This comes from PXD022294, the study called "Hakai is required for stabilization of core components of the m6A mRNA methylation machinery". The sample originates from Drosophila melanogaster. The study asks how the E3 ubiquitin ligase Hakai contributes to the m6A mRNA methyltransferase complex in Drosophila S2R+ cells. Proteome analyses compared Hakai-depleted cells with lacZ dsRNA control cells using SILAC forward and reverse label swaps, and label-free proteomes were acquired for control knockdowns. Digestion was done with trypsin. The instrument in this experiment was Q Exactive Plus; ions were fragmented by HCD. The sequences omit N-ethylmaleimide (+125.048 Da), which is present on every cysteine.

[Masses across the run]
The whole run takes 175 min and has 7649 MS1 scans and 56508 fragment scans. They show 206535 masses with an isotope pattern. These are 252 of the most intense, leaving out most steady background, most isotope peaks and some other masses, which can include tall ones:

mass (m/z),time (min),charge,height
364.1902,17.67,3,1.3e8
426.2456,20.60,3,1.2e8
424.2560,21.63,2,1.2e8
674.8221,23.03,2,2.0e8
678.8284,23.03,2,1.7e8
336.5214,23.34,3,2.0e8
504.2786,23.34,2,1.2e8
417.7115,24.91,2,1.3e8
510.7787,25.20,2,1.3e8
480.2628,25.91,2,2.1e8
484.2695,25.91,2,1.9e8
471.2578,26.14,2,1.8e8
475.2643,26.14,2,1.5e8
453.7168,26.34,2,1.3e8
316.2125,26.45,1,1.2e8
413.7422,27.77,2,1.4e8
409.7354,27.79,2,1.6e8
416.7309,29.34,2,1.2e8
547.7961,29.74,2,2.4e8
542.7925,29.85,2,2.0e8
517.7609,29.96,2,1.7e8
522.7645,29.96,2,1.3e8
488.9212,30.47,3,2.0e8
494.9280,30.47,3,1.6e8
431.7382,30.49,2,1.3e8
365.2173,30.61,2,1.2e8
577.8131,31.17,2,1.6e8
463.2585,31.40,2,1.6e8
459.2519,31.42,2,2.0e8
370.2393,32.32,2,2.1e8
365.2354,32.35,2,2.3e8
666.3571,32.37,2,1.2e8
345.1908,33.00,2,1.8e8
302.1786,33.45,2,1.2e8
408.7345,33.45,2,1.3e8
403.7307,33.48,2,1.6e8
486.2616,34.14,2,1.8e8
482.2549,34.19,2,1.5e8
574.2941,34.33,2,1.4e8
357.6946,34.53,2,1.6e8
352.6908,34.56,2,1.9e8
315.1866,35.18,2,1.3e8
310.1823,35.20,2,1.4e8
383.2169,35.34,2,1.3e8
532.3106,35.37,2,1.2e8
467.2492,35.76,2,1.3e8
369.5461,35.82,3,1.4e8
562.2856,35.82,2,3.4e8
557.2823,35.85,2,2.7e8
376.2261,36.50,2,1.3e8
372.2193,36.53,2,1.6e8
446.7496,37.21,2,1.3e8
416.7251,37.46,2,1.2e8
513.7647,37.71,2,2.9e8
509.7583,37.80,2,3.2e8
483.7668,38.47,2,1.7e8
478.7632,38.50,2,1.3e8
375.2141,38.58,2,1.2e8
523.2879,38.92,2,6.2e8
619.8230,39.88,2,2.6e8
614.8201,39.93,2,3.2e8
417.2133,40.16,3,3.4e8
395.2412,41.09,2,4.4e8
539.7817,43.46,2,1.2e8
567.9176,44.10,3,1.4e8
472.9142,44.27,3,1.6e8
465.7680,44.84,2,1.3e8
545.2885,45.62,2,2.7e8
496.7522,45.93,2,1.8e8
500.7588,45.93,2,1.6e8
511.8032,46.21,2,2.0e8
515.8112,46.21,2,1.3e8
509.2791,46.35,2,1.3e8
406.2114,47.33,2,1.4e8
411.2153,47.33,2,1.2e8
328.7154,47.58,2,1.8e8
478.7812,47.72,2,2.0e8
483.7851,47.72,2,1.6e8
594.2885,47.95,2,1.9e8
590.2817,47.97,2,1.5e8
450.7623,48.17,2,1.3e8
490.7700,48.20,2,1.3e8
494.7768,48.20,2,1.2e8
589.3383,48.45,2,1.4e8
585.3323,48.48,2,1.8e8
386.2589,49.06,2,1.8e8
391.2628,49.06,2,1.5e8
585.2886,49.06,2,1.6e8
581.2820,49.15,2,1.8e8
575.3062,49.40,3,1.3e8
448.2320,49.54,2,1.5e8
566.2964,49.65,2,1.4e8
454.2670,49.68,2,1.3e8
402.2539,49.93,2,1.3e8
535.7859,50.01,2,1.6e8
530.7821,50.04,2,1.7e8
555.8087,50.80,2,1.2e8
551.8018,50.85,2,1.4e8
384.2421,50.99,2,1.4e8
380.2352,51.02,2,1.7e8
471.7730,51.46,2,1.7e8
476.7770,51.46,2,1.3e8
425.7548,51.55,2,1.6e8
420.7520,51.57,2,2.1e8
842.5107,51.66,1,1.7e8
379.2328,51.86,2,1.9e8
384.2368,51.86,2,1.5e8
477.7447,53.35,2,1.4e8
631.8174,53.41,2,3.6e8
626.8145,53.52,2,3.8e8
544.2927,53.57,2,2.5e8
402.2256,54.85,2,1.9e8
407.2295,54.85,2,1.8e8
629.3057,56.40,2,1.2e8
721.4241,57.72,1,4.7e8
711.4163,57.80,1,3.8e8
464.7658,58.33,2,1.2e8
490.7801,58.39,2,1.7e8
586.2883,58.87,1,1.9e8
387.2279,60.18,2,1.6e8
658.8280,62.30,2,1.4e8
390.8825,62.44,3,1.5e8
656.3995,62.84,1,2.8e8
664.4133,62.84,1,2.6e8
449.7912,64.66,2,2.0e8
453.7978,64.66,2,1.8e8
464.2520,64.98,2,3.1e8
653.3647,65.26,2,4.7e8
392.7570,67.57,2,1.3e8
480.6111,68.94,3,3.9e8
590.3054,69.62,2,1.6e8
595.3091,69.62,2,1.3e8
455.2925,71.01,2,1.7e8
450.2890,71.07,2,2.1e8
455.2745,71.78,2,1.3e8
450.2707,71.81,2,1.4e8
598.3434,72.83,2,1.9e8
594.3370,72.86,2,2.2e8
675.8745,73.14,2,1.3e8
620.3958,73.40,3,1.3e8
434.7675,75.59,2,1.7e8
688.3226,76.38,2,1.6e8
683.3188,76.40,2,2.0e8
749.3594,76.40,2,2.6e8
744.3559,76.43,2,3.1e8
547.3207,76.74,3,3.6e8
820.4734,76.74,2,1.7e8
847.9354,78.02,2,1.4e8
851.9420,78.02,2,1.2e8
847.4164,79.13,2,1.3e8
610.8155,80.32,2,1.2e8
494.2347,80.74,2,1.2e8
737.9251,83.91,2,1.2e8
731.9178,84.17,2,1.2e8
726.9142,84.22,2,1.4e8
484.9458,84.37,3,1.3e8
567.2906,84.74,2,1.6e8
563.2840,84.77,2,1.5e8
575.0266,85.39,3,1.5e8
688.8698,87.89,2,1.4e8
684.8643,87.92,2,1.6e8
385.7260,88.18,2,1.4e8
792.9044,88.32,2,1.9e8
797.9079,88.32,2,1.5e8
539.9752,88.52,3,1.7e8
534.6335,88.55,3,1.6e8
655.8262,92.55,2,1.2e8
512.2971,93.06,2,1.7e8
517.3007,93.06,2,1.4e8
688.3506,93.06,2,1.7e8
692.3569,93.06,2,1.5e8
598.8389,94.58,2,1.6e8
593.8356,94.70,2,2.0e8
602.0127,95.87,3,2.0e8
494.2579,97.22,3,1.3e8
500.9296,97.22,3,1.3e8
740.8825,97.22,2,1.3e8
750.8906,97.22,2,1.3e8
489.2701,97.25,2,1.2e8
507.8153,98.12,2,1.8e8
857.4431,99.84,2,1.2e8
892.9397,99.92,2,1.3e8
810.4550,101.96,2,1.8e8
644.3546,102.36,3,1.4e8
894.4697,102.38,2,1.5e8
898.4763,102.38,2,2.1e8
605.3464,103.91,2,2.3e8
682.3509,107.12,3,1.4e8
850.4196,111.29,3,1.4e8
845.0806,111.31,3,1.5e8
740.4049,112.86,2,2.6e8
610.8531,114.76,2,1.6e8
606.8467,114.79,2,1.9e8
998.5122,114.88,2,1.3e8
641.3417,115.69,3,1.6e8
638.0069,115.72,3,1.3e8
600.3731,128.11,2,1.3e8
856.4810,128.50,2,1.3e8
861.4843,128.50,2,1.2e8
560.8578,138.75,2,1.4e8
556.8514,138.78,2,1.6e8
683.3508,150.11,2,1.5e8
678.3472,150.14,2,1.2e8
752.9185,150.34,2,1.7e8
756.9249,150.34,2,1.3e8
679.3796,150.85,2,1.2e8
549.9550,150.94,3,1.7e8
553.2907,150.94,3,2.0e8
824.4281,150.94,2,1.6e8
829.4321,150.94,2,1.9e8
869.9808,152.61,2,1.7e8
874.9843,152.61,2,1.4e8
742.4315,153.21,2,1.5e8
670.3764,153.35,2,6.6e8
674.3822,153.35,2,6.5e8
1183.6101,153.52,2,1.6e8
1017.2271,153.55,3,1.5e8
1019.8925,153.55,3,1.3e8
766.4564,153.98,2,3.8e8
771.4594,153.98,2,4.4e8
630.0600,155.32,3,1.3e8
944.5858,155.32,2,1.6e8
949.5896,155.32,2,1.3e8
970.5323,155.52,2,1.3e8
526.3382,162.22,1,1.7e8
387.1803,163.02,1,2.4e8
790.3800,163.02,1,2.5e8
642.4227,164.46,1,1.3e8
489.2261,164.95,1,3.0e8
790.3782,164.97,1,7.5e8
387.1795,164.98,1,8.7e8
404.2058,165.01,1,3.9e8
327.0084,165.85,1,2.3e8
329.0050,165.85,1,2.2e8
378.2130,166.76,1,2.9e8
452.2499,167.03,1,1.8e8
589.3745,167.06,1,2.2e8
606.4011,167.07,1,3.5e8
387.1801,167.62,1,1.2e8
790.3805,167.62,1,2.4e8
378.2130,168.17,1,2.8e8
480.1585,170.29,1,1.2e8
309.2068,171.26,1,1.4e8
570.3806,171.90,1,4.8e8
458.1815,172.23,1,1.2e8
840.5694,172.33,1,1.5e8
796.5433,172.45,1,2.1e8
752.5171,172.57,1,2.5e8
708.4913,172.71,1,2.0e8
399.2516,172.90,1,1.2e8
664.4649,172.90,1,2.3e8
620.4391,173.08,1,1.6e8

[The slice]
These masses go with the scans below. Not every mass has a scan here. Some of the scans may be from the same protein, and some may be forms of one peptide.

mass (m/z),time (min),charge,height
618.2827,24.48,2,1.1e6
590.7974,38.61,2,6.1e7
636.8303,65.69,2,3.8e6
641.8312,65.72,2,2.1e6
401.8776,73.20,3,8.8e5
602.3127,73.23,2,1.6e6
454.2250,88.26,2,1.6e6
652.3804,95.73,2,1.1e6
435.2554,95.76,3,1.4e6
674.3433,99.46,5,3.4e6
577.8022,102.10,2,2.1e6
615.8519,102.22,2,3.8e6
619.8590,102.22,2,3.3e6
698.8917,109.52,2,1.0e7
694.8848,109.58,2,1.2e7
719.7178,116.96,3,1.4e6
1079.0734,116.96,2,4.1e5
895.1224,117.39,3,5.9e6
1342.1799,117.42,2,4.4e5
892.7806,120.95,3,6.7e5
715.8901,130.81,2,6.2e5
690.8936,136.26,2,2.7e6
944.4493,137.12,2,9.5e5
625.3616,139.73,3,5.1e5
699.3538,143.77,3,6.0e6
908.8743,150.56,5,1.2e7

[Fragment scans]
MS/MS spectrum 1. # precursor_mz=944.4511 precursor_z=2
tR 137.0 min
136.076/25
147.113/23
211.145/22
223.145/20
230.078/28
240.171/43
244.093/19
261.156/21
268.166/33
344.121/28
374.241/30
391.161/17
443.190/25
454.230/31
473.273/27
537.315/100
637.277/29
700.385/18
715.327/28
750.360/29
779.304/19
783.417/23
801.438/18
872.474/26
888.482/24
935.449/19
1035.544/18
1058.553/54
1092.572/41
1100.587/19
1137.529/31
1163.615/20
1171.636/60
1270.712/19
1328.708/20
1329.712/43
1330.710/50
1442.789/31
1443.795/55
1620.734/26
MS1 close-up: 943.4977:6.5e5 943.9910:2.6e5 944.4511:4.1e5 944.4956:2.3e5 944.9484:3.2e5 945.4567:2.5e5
Putative peptide: CASLHILSCGSEAFAK isolated at M+1 [0.40]
From: Transcription termination factor 5, mitochondrial (mTerf5, Q9VEB4), if the peptide is right
Matched peaks: y1+ (147.11) | b5+ (637.28) | b6+ (750.36) | y10+ (1137.53)

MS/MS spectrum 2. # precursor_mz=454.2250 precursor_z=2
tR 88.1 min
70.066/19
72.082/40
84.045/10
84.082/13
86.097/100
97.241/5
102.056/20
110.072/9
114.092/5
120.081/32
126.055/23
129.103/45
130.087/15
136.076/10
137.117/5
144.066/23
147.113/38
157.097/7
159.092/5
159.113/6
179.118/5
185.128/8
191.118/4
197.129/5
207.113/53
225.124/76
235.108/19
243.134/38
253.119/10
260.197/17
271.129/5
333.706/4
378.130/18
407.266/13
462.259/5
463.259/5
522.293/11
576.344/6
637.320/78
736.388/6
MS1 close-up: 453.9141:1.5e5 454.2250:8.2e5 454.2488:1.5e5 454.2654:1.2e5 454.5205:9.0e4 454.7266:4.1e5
Putative peptide: unknown

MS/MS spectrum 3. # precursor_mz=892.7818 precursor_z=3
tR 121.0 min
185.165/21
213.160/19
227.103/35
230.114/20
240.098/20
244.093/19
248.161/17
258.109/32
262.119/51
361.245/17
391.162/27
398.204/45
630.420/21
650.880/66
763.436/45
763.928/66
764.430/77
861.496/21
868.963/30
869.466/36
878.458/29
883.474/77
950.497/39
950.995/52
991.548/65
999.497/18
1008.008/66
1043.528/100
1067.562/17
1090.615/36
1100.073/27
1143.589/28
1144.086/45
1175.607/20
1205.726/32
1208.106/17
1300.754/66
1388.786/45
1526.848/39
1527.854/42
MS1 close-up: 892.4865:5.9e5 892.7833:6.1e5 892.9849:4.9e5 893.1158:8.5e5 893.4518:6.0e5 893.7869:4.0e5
Putative peptide: FNQ(deam)SLADYSSNENPHIIDGIVLTK [0.85]
From: Signal recognition particle receptor subunit alpha homolog (SrpRalpha, Q9U5L1)
Matched peaks: y2+ (248.16) | b2+ (262.12) | y3+ (361.25) | b3+ (391.16) | y6+ (630.42) | y16++ (868.96) | y16++ isotope (869.47) | y17++ (950.50) | y17++ isotope (951.00) | y18-NH3++ (999.50) | y18++ (1008.01) | y19++ (1043.53) | y20++ (1100.07) | y21++ (1143.59) | y21++ isotope (1144.09) | y11+ (1205.73) | y22++ (1208.11)

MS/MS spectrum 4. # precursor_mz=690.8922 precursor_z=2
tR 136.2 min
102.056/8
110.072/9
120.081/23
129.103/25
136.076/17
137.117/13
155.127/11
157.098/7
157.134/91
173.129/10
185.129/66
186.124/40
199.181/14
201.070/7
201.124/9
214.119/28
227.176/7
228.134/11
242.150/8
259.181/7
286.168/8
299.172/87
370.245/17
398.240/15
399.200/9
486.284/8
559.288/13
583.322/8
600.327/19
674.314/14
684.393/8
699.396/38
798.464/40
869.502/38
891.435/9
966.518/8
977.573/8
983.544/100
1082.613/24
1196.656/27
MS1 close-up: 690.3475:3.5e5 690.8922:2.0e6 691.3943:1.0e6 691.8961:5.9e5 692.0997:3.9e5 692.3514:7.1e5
Putative peptide: AINVNAVVNSLMK(+8) [0.99]
From: Signal recognition particle receptor subunit alpha homolog (SrpRalpha, Q9U5L1)
Matched peaks: y1-H2O+ (137.12) | y1+ (155.13) | a2+ (157.13) | internal-SL-CO (173.13) | b2+ (185.13) | internal-NV-CO (186.12) | internal-SL (201.12) | internal-NV (214.12) | internal-IN (228.13) | y2+ (286.17) | b3+ (299.17) | a4+ (370.25) | b4+ (398.24) | internal-NVNA (399.20) | y4+ (486.28) | b6+ (583.32) | y5+ (600.33) | y6+ (699.40) | y7+ (798.46) | y8+ (869.50) | y9-NH3+ (966.52) | y9+ (983.54) | y10+ (1082.61) | y11+ (1196.66)

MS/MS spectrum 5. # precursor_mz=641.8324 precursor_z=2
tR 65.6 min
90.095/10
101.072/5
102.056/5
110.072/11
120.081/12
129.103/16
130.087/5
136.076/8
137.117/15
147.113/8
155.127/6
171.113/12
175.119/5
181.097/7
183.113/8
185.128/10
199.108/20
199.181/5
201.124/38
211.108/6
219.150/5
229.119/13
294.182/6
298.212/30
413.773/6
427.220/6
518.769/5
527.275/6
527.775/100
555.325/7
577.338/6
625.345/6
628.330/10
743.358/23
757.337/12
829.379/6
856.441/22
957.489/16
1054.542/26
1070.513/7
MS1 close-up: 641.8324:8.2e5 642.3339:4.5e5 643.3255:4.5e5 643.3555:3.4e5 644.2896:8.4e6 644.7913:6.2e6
Putative peptide: EVPTIDSQDIR(+10) [0.99]
From: Transcription termination factor 5, mitochondrial (mTerf5, Q9VEB4)
Matched peaks: Imm-Q (101.07) | a1+ (102.06) | internal-PT-CO (171.11) | internal-PT-H2O (181.10) | y1+ (185.13) | internal-PT (199.11) | a2+ (201.12) | b2-H2O+ (211.11) | b2+ (229.12) | y2+ (298.21) | b4+ (427.22) | y9-H2O++ (518.77) | y9++ (527.78) | y5+ (628.33) | y6+ (743.36) | y7+ (856.44) | y8+ (957.49) | y9+ (1054.54)

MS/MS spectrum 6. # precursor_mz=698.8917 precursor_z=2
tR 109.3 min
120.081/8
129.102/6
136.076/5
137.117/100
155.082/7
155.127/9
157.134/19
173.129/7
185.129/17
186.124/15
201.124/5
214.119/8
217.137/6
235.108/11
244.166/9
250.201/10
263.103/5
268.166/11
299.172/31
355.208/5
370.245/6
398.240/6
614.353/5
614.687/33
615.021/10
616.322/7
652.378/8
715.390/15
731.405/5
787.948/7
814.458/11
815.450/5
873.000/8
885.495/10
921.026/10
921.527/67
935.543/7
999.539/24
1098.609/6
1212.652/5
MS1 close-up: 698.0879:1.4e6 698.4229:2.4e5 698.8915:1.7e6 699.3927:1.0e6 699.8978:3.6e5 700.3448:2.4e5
Relative to scan 4, the neutral mass is about 16.00 Da heavier. Recurring here: scan 4's b2+, b3+, b4+ and y1+. Shifted by that mass: scan 4's y5+ to 616.32, y6+ to 715.39, y7+ to 814.46, y8+ to 885.50, y9+ to 999.54.
Putative peptide: AINVNAVVNSLM(ox)K(+8) [0.99]
From: Signal recognition particle receptor subunit alpha homolog (SrpRalpha, Q9U5L1)
Matched peaks: y1-H2O+ (137.12) | y1+ (155.13) | a2+ (157.13) | b2+ (185.13) | b3+ (299.17) | a4+ (370.25) | b4+ (398.24) | y5+ (616.32) | y6+ (715.39) | y7+ (814.46) | y8+ (885.50) | y9-CH4SO+ (935.54) | y9+ (999.54) | y10+ (1098.61) | y11+ (1212.65)

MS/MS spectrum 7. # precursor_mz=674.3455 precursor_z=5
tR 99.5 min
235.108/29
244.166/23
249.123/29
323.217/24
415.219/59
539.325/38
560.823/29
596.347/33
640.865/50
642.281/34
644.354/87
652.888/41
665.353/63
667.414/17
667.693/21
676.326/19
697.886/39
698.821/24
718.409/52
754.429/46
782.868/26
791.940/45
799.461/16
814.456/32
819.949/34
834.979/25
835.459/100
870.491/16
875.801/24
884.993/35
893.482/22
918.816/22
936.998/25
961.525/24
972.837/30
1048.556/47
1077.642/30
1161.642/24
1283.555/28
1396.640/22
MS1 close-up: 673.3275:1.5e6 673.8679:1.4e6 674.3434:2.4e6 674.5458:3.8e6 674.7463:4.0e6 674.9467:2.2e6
Putative peptide: unidentified

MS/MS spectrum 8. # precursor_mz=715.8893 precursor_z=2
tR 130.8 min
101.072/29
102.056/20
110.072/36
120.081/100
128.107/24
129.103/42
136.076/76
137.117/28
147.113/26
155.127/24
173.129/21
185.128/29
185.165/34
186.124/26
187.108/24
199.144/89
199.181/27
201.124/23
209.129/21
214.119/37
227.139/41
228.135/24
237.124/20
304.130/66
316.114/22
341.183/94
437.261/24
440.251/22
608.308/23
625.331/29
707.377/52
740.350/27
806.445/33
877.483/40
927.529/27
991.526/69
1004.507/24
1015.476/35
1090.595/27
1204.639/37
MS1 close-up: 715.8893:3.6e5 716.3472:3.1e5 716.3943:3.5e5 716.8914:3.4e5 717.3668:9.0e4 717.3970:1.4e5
Putative peptide: (ac)-AINVNAVVNSLM(ox)K [0.80]
From: Signal recognition particle receptor subunit alpha homolog (SrpRalpha, Q9U5L1), if the peptide is right
Matched peaks: y1-H2O+ (129.10) | y1+ (147.11) | internal-SL-CO (173.13) | internal-NV-CO (186.12) | a2+ (199.14) | internal-SL (201.12) | b2-H2O+ (209.13) | internal-NV (214.12) | b2+ (227.14) | internal-IN (228.14) | b3+ (341.18) | b4+ (440.25) | y5+ (608.31) | b6+ (625.33) | y6+ (707.38) | y7+ (806.45) | y8+ (877.48) | y9-CH4SO+ (927.53) | y9+ (991.53) | y10+ (1090.60) | y11+ (1204.64)

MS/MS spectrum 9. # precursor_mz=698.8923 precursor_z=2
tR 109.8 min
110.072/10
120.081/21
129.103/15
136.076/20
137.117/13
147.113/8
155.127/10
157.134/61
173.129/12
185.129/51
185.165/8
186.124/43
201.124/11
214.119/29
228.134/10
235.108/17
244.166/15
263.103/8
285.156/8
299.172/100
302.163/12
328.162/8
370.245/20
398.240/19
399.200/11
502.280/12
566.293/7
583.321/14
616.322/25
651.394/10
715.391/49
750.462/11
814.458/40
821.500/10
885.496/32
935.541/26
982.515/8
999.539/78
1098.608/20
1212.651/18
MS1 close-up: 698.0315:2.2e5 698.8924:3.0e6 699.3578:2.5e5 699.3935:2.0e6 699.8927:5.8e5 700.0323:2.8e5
Same precursor as scan 6 and at about the same time. Recurring here: scan 6's y1+, y5+, y6+, y7+, y8+, y9+, y10+ and y11+.
Putative peptide: AINVNAVVNSLM(ox)K(+8) [0.99]
From: Signal recognition particle receptor subunit alpha homolog (SrpRalpha, Q9U5L1)
Matched peaks: y1-H2O+ (137.12) | y1+ (155.13) | a2+ (157.13) | internal-SL-CO (173.13) | b2+ (185.13) | internal-NV-CO (186.12) | internal-SL (201.12) | internal-NV (214.12) | internal-IN (228.13) | internal-VNA (285.16) | b3+ (299.17) | y2+ (302.16) | internal-NVN (328.16) | a4+ (370.25) | b4+ (398.24) | internal-NVNA (399.20) | y4+ (502.28) | b6-NH3+ (566.29) | b6+ (583.32) | y5+ (616.32) | y6-CH4SO+ (651.39) | y6+ (715.39) | y7-CH4SO+ (750.46) | y7+ (814.46) | y8-CH4SO+ (821.50) | y8+ (885.50) | y9-CH4SO+ (935.54) | y9+ (999.54) | y10+ (1098.61) | y11+ (1212.65)

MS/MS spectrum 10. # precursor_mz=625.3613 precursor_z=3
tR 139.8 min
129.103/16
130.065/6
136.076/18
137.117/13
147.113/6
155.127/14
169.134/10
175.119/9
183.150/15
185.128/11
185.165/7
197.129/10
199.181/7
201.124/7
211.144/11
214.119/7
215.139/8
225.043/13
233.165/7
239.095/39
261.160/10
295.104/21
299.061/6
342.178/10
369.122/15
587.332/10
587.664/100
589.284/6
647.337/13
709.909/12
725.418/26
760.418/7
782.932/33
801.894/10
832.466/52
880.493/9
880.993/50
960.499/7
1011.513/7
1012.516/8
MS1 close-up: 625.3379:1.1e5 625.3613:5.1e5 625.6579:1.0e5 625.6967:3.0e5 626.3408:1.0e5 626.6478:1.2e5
Putative peptide: LPVDLR(+10)ELESETLTLK(+8) [0.85]
From: Transcription termination factor 5, mitochondrial (mTerf5, Q9VEB4)
Matched peaks: y1-H2O+ (137.12) | y1+ (155.13) | a2+ (183.15) | b2+ (211.14) | y4-NH3++ (233.17) | y15+++ (587.66) | y12++ (725.42) | y13++ (782.93) | y14++ (832.47) | y15++ (880.99)

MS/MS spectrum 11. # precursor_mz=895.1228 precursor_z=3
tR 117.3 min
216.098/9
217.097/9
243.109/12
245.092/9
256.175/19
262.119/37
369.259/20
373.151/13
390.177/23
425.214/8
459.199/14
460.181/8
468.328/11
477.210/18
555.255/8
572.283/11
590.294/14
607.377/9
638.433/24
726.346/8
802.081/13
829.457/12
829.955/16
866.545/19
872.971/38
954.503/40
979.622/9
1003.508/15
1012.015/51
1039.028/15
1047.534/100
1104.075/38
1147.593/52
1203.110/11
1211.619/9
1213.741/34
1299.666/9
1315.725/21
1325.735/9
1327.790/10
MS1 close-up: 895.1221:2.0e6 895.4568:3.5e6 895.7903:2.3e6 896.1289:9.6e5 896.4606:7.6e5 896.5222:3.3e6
Putative peptide: FNQSLADYSSNENPHIIDGIVLTK(+8) [0.99]
From: Signal recognition particle receptor subunit alpha homolog (SrpRalpha, Q9U5L1)
Matched peaks: internal-QS (216.10) | internal-NQ (243.11) | b2-NH3+ (245.09) | y2+ (256.18) | b2+ (262.12) | y3+ (369.26) | b3-NH3+ (373.15) | b3+ (390.18) | b4-H2O+ (459.20) | b4-NH3+ (460.18) | y4+ (468.33) | b4+ (477.21) | b5-H2O+ (572.28) | b5+ (590.29) | y11++ (607.38) | y6+ (638.43) | y15++ (829.46) | y15++ isotope (829.96) | y8+ (866.55) | y16++ (872.97) | y17++ (954.50) | y9+ (979.62) | y18-NH3++ (1003.51) | y18++ (1012.02) | y19-NH3++ (1039.03) | y19++ (1047.53) | y20++ (1104.08) | y21++ (1147.59) | y22-NH3++ (1203.11) | y22++ (1211.62) | y11+ (1213.74) | y12+ (1327.79)

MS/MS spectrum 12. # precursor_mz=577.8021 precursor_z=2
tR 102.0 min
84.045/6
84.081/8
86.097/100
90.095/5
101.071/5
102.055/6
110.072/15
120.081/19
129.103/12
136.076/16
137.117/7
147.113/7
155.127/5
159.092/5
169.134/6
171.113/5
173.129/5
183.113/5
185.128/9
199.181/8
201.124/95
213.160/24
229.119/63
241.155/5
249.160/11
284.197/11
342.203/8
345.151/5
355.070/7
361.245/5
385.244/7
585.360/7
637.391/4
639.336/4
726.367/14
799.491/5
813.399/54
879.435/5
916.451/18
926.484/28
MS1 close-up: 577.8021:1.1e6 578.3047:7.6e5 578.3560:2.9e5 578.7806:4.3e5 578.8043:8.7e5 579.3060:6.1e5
Putative peptide: DLLSSYDTLK [0.99]
From: Transcription termination factor 5, mitochondrial (mTerf5, Q9VEB4)
Matched peaks: Imm-K-NH3 (84.08) | Imm-L/I (86.10) | y1-H2O+ (129.10) | Imm-Y (136.08) | y1+ (147.11) | a2+ (201.12) | b2+ (229.12) | b3+ (342.20) | y3+ (361.25) | y5+ (639.34) | y6+ (726.37) | y7+ (813.40) | y8+ (926.48)

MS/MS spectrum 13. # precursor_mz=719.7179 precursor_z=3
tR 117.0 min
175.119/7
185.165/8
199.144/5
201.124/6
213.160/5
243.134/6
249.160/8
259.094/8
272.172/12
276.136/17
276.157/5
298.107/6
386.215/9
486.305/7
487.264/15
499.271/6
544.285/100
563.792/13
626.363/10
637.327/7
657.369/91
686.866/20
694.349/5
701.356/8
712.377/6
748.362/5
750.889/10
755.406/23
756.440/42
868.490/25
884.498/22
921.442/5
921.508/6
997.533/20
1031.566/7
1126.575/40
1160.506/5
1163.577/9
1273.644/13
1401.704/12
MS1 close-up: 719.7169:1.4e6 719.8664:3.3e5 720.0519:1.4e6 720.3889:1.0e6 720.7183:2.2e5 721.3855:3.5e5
Putative peptide: LRDLQEIEEFQVLGTNPR [0.99]
From: Transcription termination factor 5, mitochondrial (mTerf5, Q9VEB4)
Matched peaks: y1+ (175.12) | internal-VL-CO (185.17) | internal-VL (213.16) | internal-EI (243.13) | internal-EE (259.09) | y2+ (272.17) | internal-FQ (276.14) | y3+ (386.22) | y4+ (487.26) | b8++ (499.27) | y5+ (544.29) | b9++ (563.79) | b5+ (626.36) | b10++ (637.33) | y6+ (657.37) | b11++ (701.36) | b12++ (750.89) | b6+ (755.41) | y7+ (756.44) | b7+ (868.49) | y8+ (884.50) | b8+ (997.53) | y9+ (1031.57) | b9+ (1126.58) | b10+ (1273.64) | b11+ (1401.70)

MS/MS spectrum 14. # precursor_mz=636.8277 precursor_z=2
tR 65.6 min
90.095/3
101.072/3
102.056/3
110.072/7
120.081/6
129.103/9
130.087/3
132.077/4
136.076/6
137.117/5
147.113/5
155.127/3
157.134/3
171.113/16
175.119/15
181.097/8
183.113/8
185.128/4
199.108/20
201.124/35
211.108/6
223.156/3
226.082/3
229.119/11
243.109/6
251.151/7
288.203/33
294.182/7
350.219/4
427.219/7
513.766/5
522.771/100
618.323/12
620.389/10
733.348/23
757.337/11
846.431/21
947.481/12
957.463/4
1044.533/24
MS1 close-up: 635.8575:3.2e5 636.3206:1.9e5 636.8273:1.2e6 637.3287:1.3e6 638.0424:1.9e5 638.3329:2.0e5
Compared with scan 5, this peptide measures about 10.01 Da lighter. Shared peaks include that scan's b2+ and b4+. Moved by the same mass: that scan's y1+ to 175.12, y2+ to 288.20, y5+ to 618.32, y6+ to 733.35, y7+ to 846.43.
Putative peptide: EVPTIDSQDIR [0.99]
From: Transcription termination factor 5, mitochondrial (mTerf5, Q9VEB4)
Matched peaks: Imm-Q (101.07) | a1+ (102.06) | internal-PT-CO (171.11) | y1+ (175.12) | internal-PT-H2O (181.10) | internal-PT (199.11) | a2+ (201.12) | b2-H2O+ (211.11) | b2+ (229.12) | y2+ (288.20) | b4+ (427.22) | y9-H2O++ (513.77) | y9++ (522.77) | y5+ (618.32) | y6+ (733.35) | y7+ (846.43) | y8+ (947.48) | y9+ (1044.53)

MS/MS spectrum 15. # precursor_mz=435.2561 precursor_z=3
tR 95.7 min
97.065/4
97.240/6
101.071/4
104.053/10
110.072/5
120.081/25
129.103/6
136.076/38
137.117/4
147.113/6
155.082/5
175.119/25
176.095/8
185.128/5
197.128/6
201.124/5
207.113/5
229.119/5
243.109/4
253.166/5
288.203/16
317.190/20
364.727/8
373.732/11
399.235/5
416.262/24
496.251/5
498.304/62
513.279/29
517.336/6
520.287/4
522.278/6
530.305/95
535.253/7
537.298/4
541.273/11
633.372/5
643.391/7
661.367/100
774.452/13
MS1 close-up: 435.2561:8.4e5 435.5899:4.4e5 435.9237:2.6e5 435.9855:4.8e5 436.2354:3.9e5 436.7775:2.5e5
Putative peptide: LRLDYLNQLR [0.99]
From: Transcription termination factor 5, mitochondrial (mTerf5, Q9VEB4)
Matched peaks: Imm-Q (101.07) | Imm-Y (136.08) | y1+ (175.12) | internal-LD-CO (201.12) | internal-LD (229.12) | internal-NQ (243.11) | b2-NH3+ (253.17) | y2+ (288.20) | y3-NH3+ (399.24) | y3+ (416.26) | b4+ (498.30) | y4-NH3+ (513.28) | y4+ (530.31) | a5+ (633.37) | y5+ (643.39) | b5+ (661.37) | b6+ (774.45)

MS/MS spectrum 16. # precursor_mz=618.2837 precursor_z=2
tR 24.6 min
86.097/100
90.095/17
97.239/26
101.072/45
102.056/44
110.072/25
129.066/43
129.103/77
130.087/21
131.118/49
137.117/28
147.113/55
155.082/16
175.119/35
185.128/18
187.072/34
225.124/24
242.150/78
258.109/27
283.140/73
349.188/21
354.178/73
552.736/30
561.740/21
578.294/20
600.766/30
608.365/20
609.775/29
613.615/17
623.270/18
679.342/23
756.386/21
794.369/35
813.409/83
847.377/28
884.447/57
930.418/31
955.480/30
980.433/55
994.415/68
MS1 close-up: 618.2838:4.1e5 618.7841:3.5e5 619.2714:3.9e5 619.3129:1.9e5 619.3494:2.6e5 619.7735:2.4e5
Putative peptide: LQM(ox)DDNDLQK [0.90]
From: Transcription termination factor 5, mitochondrial (mTerf5, Q9VEB4)
Matched peaks: Imm-L/I (86.10) | Imm-Q (101.07) | y1-H2O+ (129.10) | y1-NH3+ (130.09) | y1+ (147.11) | b2-NH3+ (225.12) | b2+ (242.15) | y9-H2O++ (552.74) | y9++ (561.74) | precursor-NH3++ (609.78) | y7+ (847.38) | y8-CH4SO+ (930.42) | y8+ (994.42)

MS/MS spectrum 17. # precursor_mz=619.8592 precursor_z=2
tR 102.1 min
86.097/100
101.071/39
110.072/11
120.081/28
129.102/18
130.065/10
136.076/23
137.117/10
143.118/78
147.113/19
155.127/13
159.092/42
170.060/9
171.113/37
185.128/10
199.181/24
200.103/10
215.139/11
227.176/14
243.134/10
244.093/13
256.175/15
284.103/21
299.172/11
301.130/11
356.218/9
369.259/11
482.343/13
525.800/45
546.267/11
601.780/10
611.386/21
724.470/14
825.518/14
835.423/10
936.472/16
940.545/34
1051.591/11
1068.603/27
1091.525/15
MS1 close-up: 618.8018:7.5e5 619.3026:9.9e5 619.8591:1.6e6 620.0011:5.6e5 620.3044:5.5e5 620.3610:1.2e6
Putative peptide: AVQDTIELLTK(+8) [0.99]
From: Transcription termination factor 5, mitochondrial (mTerf5, Q9VEB4)
Matched peaks: Imm-L/I (86.10) | Imm-Q (101.07) | y1-H2O+ (137.12) | a2+ (143.12) | y1+ (155.13) | b2+ (171.11) | internal-LL-CO (199.18) | internal-TI (215.14) | internal-LL (227.18) | internal-IE (243.13) | internal-QD (244.09) | y2+ (256.18) | b3+ (299.17) | internal-IEL (356.22) | y3+ (369.26) | y4+ (482.34) | y9-H2O++ (525.80) | y5+ (611.39) | y6+ (724.47) | y7+ (825.52) | y8+ (940.55) | y9+ (1068.60)

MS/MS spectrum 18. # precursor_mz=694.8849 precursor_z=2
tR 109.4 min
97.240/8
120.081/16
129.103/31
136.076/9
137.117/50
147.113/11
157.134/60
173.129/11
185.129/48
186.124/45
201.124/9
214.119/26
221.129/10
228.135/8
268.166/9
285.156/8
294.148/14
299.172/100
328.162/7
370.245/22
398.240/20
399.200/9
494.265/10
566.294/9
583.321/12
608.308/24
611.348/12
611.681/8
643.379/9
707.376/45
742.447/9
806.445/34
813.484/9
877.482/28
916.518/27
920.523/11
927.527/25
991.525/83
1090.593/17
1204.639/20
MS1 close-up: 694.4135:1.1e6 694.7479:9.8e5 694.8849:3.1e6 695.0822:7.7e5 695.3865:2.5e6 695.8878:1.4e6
Relative to scan 6, this peptide measures about 8.01 Da lighter. The peaks in common include that scan's b2+, b3+ and b4+. Moved by the same mass: scan 6's y1+ to 147.11, y5+ to 608.31, y6+ to 707.38, y7+ to 806.45, y8+ to 877.48.
Putative peptide: AINVNAVVNSLM(ox)K [0.99]
From: Signal recognition particle receptor subunit alpha homolog (SrpRalpha, Q9U5L1)
Matched peaks: y1-H2O+ (129.10) | y1+ (147.11) | a2+ (157.13) | internal-SL-CO (173.13) | b2+ (185.13) | internal-NV-CO (186.12) | internal-SL (201.12) | internal-NV (214.12) | internal-IN (228.14) | internal-VNA (285.16) | y2+ (294.15) | b3+ (299.17) | internal-NVN (328.16) | a4+ (370.25) | b4+ (398.24) | internal-NVNA (399.20) | y4+ (494.27) | b6-NH3+ (566.29) | b6+ (583.32) | y5+ (608.31) | y6-CH4SO+ (643.38) | y6+ (707.38) | y7-CH4SO+ (742.45) | y7+ (806.45) | y8-CH4SO+ (813.48) | y8+ (877.48) | y9-CH4SO+ (927.53) | y9+ (991.53) | y10+ (1090.59) | y11+ (1204.64)

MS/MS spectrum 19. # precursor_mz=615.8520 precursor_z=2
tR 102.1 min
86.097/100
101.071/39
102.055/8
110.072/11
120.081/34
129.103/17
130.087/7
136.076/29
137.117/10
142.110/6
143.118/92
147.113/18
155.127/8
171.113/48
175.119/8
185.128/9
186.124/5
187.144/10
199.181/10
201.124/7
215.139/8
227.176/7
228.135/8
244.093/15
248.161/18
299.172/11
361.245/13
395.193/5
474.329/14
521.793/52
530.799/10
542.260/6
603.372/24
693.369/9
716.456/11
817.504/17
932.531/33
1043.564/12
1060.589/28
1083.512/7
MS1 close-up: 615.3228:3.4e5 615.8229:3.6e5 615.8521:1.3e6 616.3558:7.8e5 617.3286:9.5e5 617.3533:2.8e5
Relative to scan 17, this peptide measures about 8.01 Da lighter. Recurring here: that scan's b2+ and b3+. Shifted by that mass: that scan's y1+ to 147.11, y2+ to 248.16, y3+ to 361.25, y4+ to 474.33, y5+ to 603.37.
Putative peptide: AVQDTIELLTK [0.99]
From: Transcription termination factor 5, mitochondrial (mTerf5, Q9VEB4)
Matched peaks: Imm-L/I (86.10) | Imm-Q (101.07) | Imm-E (102.06) | y1-H2O+ (129.10) | y1-NH3+ (130.09) | a2+ (143.12) | y1+ (147.11) | b2+ (171.11) | internal-TI-CO (187.14) | internal-LL-CO (199.18) | internal-TI (215.14) | internal-LL (227.18) | internal-VQ (228.14) | internal-QD (244.09) | y2+ (248.16) | b3+ (299.17) | y3+ (361.25) | y4+ (474.33) | y9-H2O++ (521.79) | y9++ (530.80) | y5+ (603.37) | y6+ (716.46) | y7+ (817.50) | y8+ (932.53) | y9-NH3+ (1043.56) | y9+ (1060.59)

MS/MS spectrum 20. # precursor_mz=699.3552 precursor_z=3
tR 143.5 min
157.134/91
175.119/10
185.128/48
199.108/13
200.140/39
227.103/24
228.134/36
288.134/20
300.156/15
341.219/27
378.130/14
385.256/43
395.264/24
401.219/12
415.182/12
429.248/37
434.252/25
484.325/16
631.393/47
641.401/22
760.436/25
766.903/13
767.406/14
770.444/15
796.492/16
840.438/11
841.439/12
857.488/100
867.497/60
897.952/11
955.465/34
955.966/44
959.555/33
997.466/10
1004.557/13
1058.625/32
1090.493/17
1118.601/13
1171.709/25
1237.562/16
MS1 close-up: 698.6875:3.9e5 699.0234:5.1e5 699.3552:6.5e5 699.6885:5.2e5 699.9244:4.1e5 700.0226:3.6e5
Putative peptide: no peptide assigned

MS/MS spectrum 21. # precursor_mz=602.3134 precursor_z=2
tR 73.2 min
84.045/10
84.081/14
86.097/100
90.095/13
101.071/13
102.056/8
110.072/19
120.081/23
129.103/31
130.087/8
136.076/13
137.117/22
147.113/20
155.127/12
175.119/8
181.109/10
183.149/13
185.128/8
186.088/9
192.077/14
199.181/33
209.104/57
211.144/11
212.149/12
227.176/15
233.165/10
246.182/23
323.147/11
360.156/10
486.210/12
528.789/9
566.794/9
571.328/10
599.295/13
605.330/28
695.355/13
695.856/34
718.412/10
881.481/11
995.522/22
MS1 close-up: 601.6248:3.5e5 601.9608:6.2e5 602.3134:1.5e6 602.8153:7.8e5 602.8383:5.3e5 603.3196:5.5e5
Putative peptide: AHNYIPFDVK [0.99]
From: Transcription termination factor 5, mitochondrial (mTerf5, Q9VEB4)
Matched peaks: Imm-K-NH3 (84.08) | Imm-L/I (86.10) | Imm-H (110.07) | Imm-F (120.08) | y1-H2O+ (129.10) | y1-NH3+ (130.09) | Imm-Y (136.08) | y1+ (147.11) | a2+ (181.11) | internal-IP-CO (183.15) | b2+ (209.10) | internal-IP (211.14) | y2+ (246.18) | b3+ (323.15) | internal-PFD (360.16) | b4+ (486.21) | y9++ (566.79) | b5+ (599.30) | y5+ (605.33) | y6+ (718.41) | y7+ (881.48) | y8+ (995.52)

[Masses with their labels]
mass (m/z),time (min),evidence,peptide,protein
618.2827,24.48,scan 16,LQM(ox)DDNDLQK,mTerf5
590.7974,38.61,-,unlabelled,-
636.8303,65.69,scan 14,EVPTIDSQDIR,mTerf5
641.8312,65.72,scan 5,EVPTIDSQDIR(+10),mTerf5
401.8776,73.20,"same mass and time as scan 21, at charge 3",AHNYIPFDVK,mTerf5
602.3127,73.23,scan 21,AHNYIPFDVK,mTerf5
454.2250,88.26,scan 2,unlabelled,-
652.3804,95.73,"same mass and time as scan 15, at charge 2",LRLDYLNQLR,mTerf5
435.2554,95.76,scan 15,LRLDYLNQLR,mTerf5
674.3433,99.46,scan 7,unlabelled,-
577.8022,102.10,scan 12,DLLSSYDTLK,mTerf5
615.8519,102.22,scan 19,AVQDTIELLTK,mTerf5
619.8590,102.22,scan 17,AVQDTIELLTK(+8),mTerf5
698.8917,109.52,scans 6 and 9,AINVNAVVNSLM(ox)K(+8),SrpRalpha
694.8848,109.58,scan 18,AINVNAVVNSLM(ox)K,SrpRalpha
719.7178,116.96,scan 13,LRDLQEIEEFQVLGTNPR,mTerf5
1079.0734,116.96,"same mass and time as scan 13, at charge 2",LRDLQEIEEFQVLGTNPR,mTerf5
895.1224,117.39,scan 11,FNQSLADYSSNENPHIIDGIVLTK(+8),SrpRalpha
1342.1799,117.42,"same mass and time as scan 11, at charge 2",FNQSLADYSSNENPHIIDGIVLTK(+8),SrpRalpha
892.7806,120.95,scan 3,FNQ(deam)SLADYSSNENPHIIDGIVLTK,SrpRalpha
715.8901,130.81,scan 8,(ac)-AINVNAVVNSLM(ox)K (uncertain),"SrpRalpha, if the peptide is right"
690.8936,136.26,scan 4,AINVNAVVNSLMK(+8),SrpRalpha
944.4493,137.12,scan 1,CASLHILSCGSEAFAK isolated at M+1 (only a guess),"mTerf5, if the peptide is right"
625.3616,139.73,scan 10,LPVDLR(+10)ELESETLTLK(+8),mTerf5
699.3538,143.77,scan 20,unlabelled,-
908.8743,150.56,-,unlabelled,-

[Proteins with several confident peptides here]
- Scans 3, 4, 6, 9, 11 and 18: 2 peptides of Signal recognition particle receptor subunit alpha homolog (SrpRalpha, Q9U5L1). These scans cover residues 543-566 and 602-614 of its 614 residues. Scan 8 may belong here too.
- Scans 5, 10, 12, 13, 14, 15, 16, 17, 19 and 21: 8 peptides of Transcription termination factor 5, mitochondrial (mTerf5, Q9VEB4). These scans cover residues 87-96, 155-164, 178-193, 208-217, 232-242, 271-281, 333-350 and 363-372 of its 560 residues. Scan 1 may belong here too.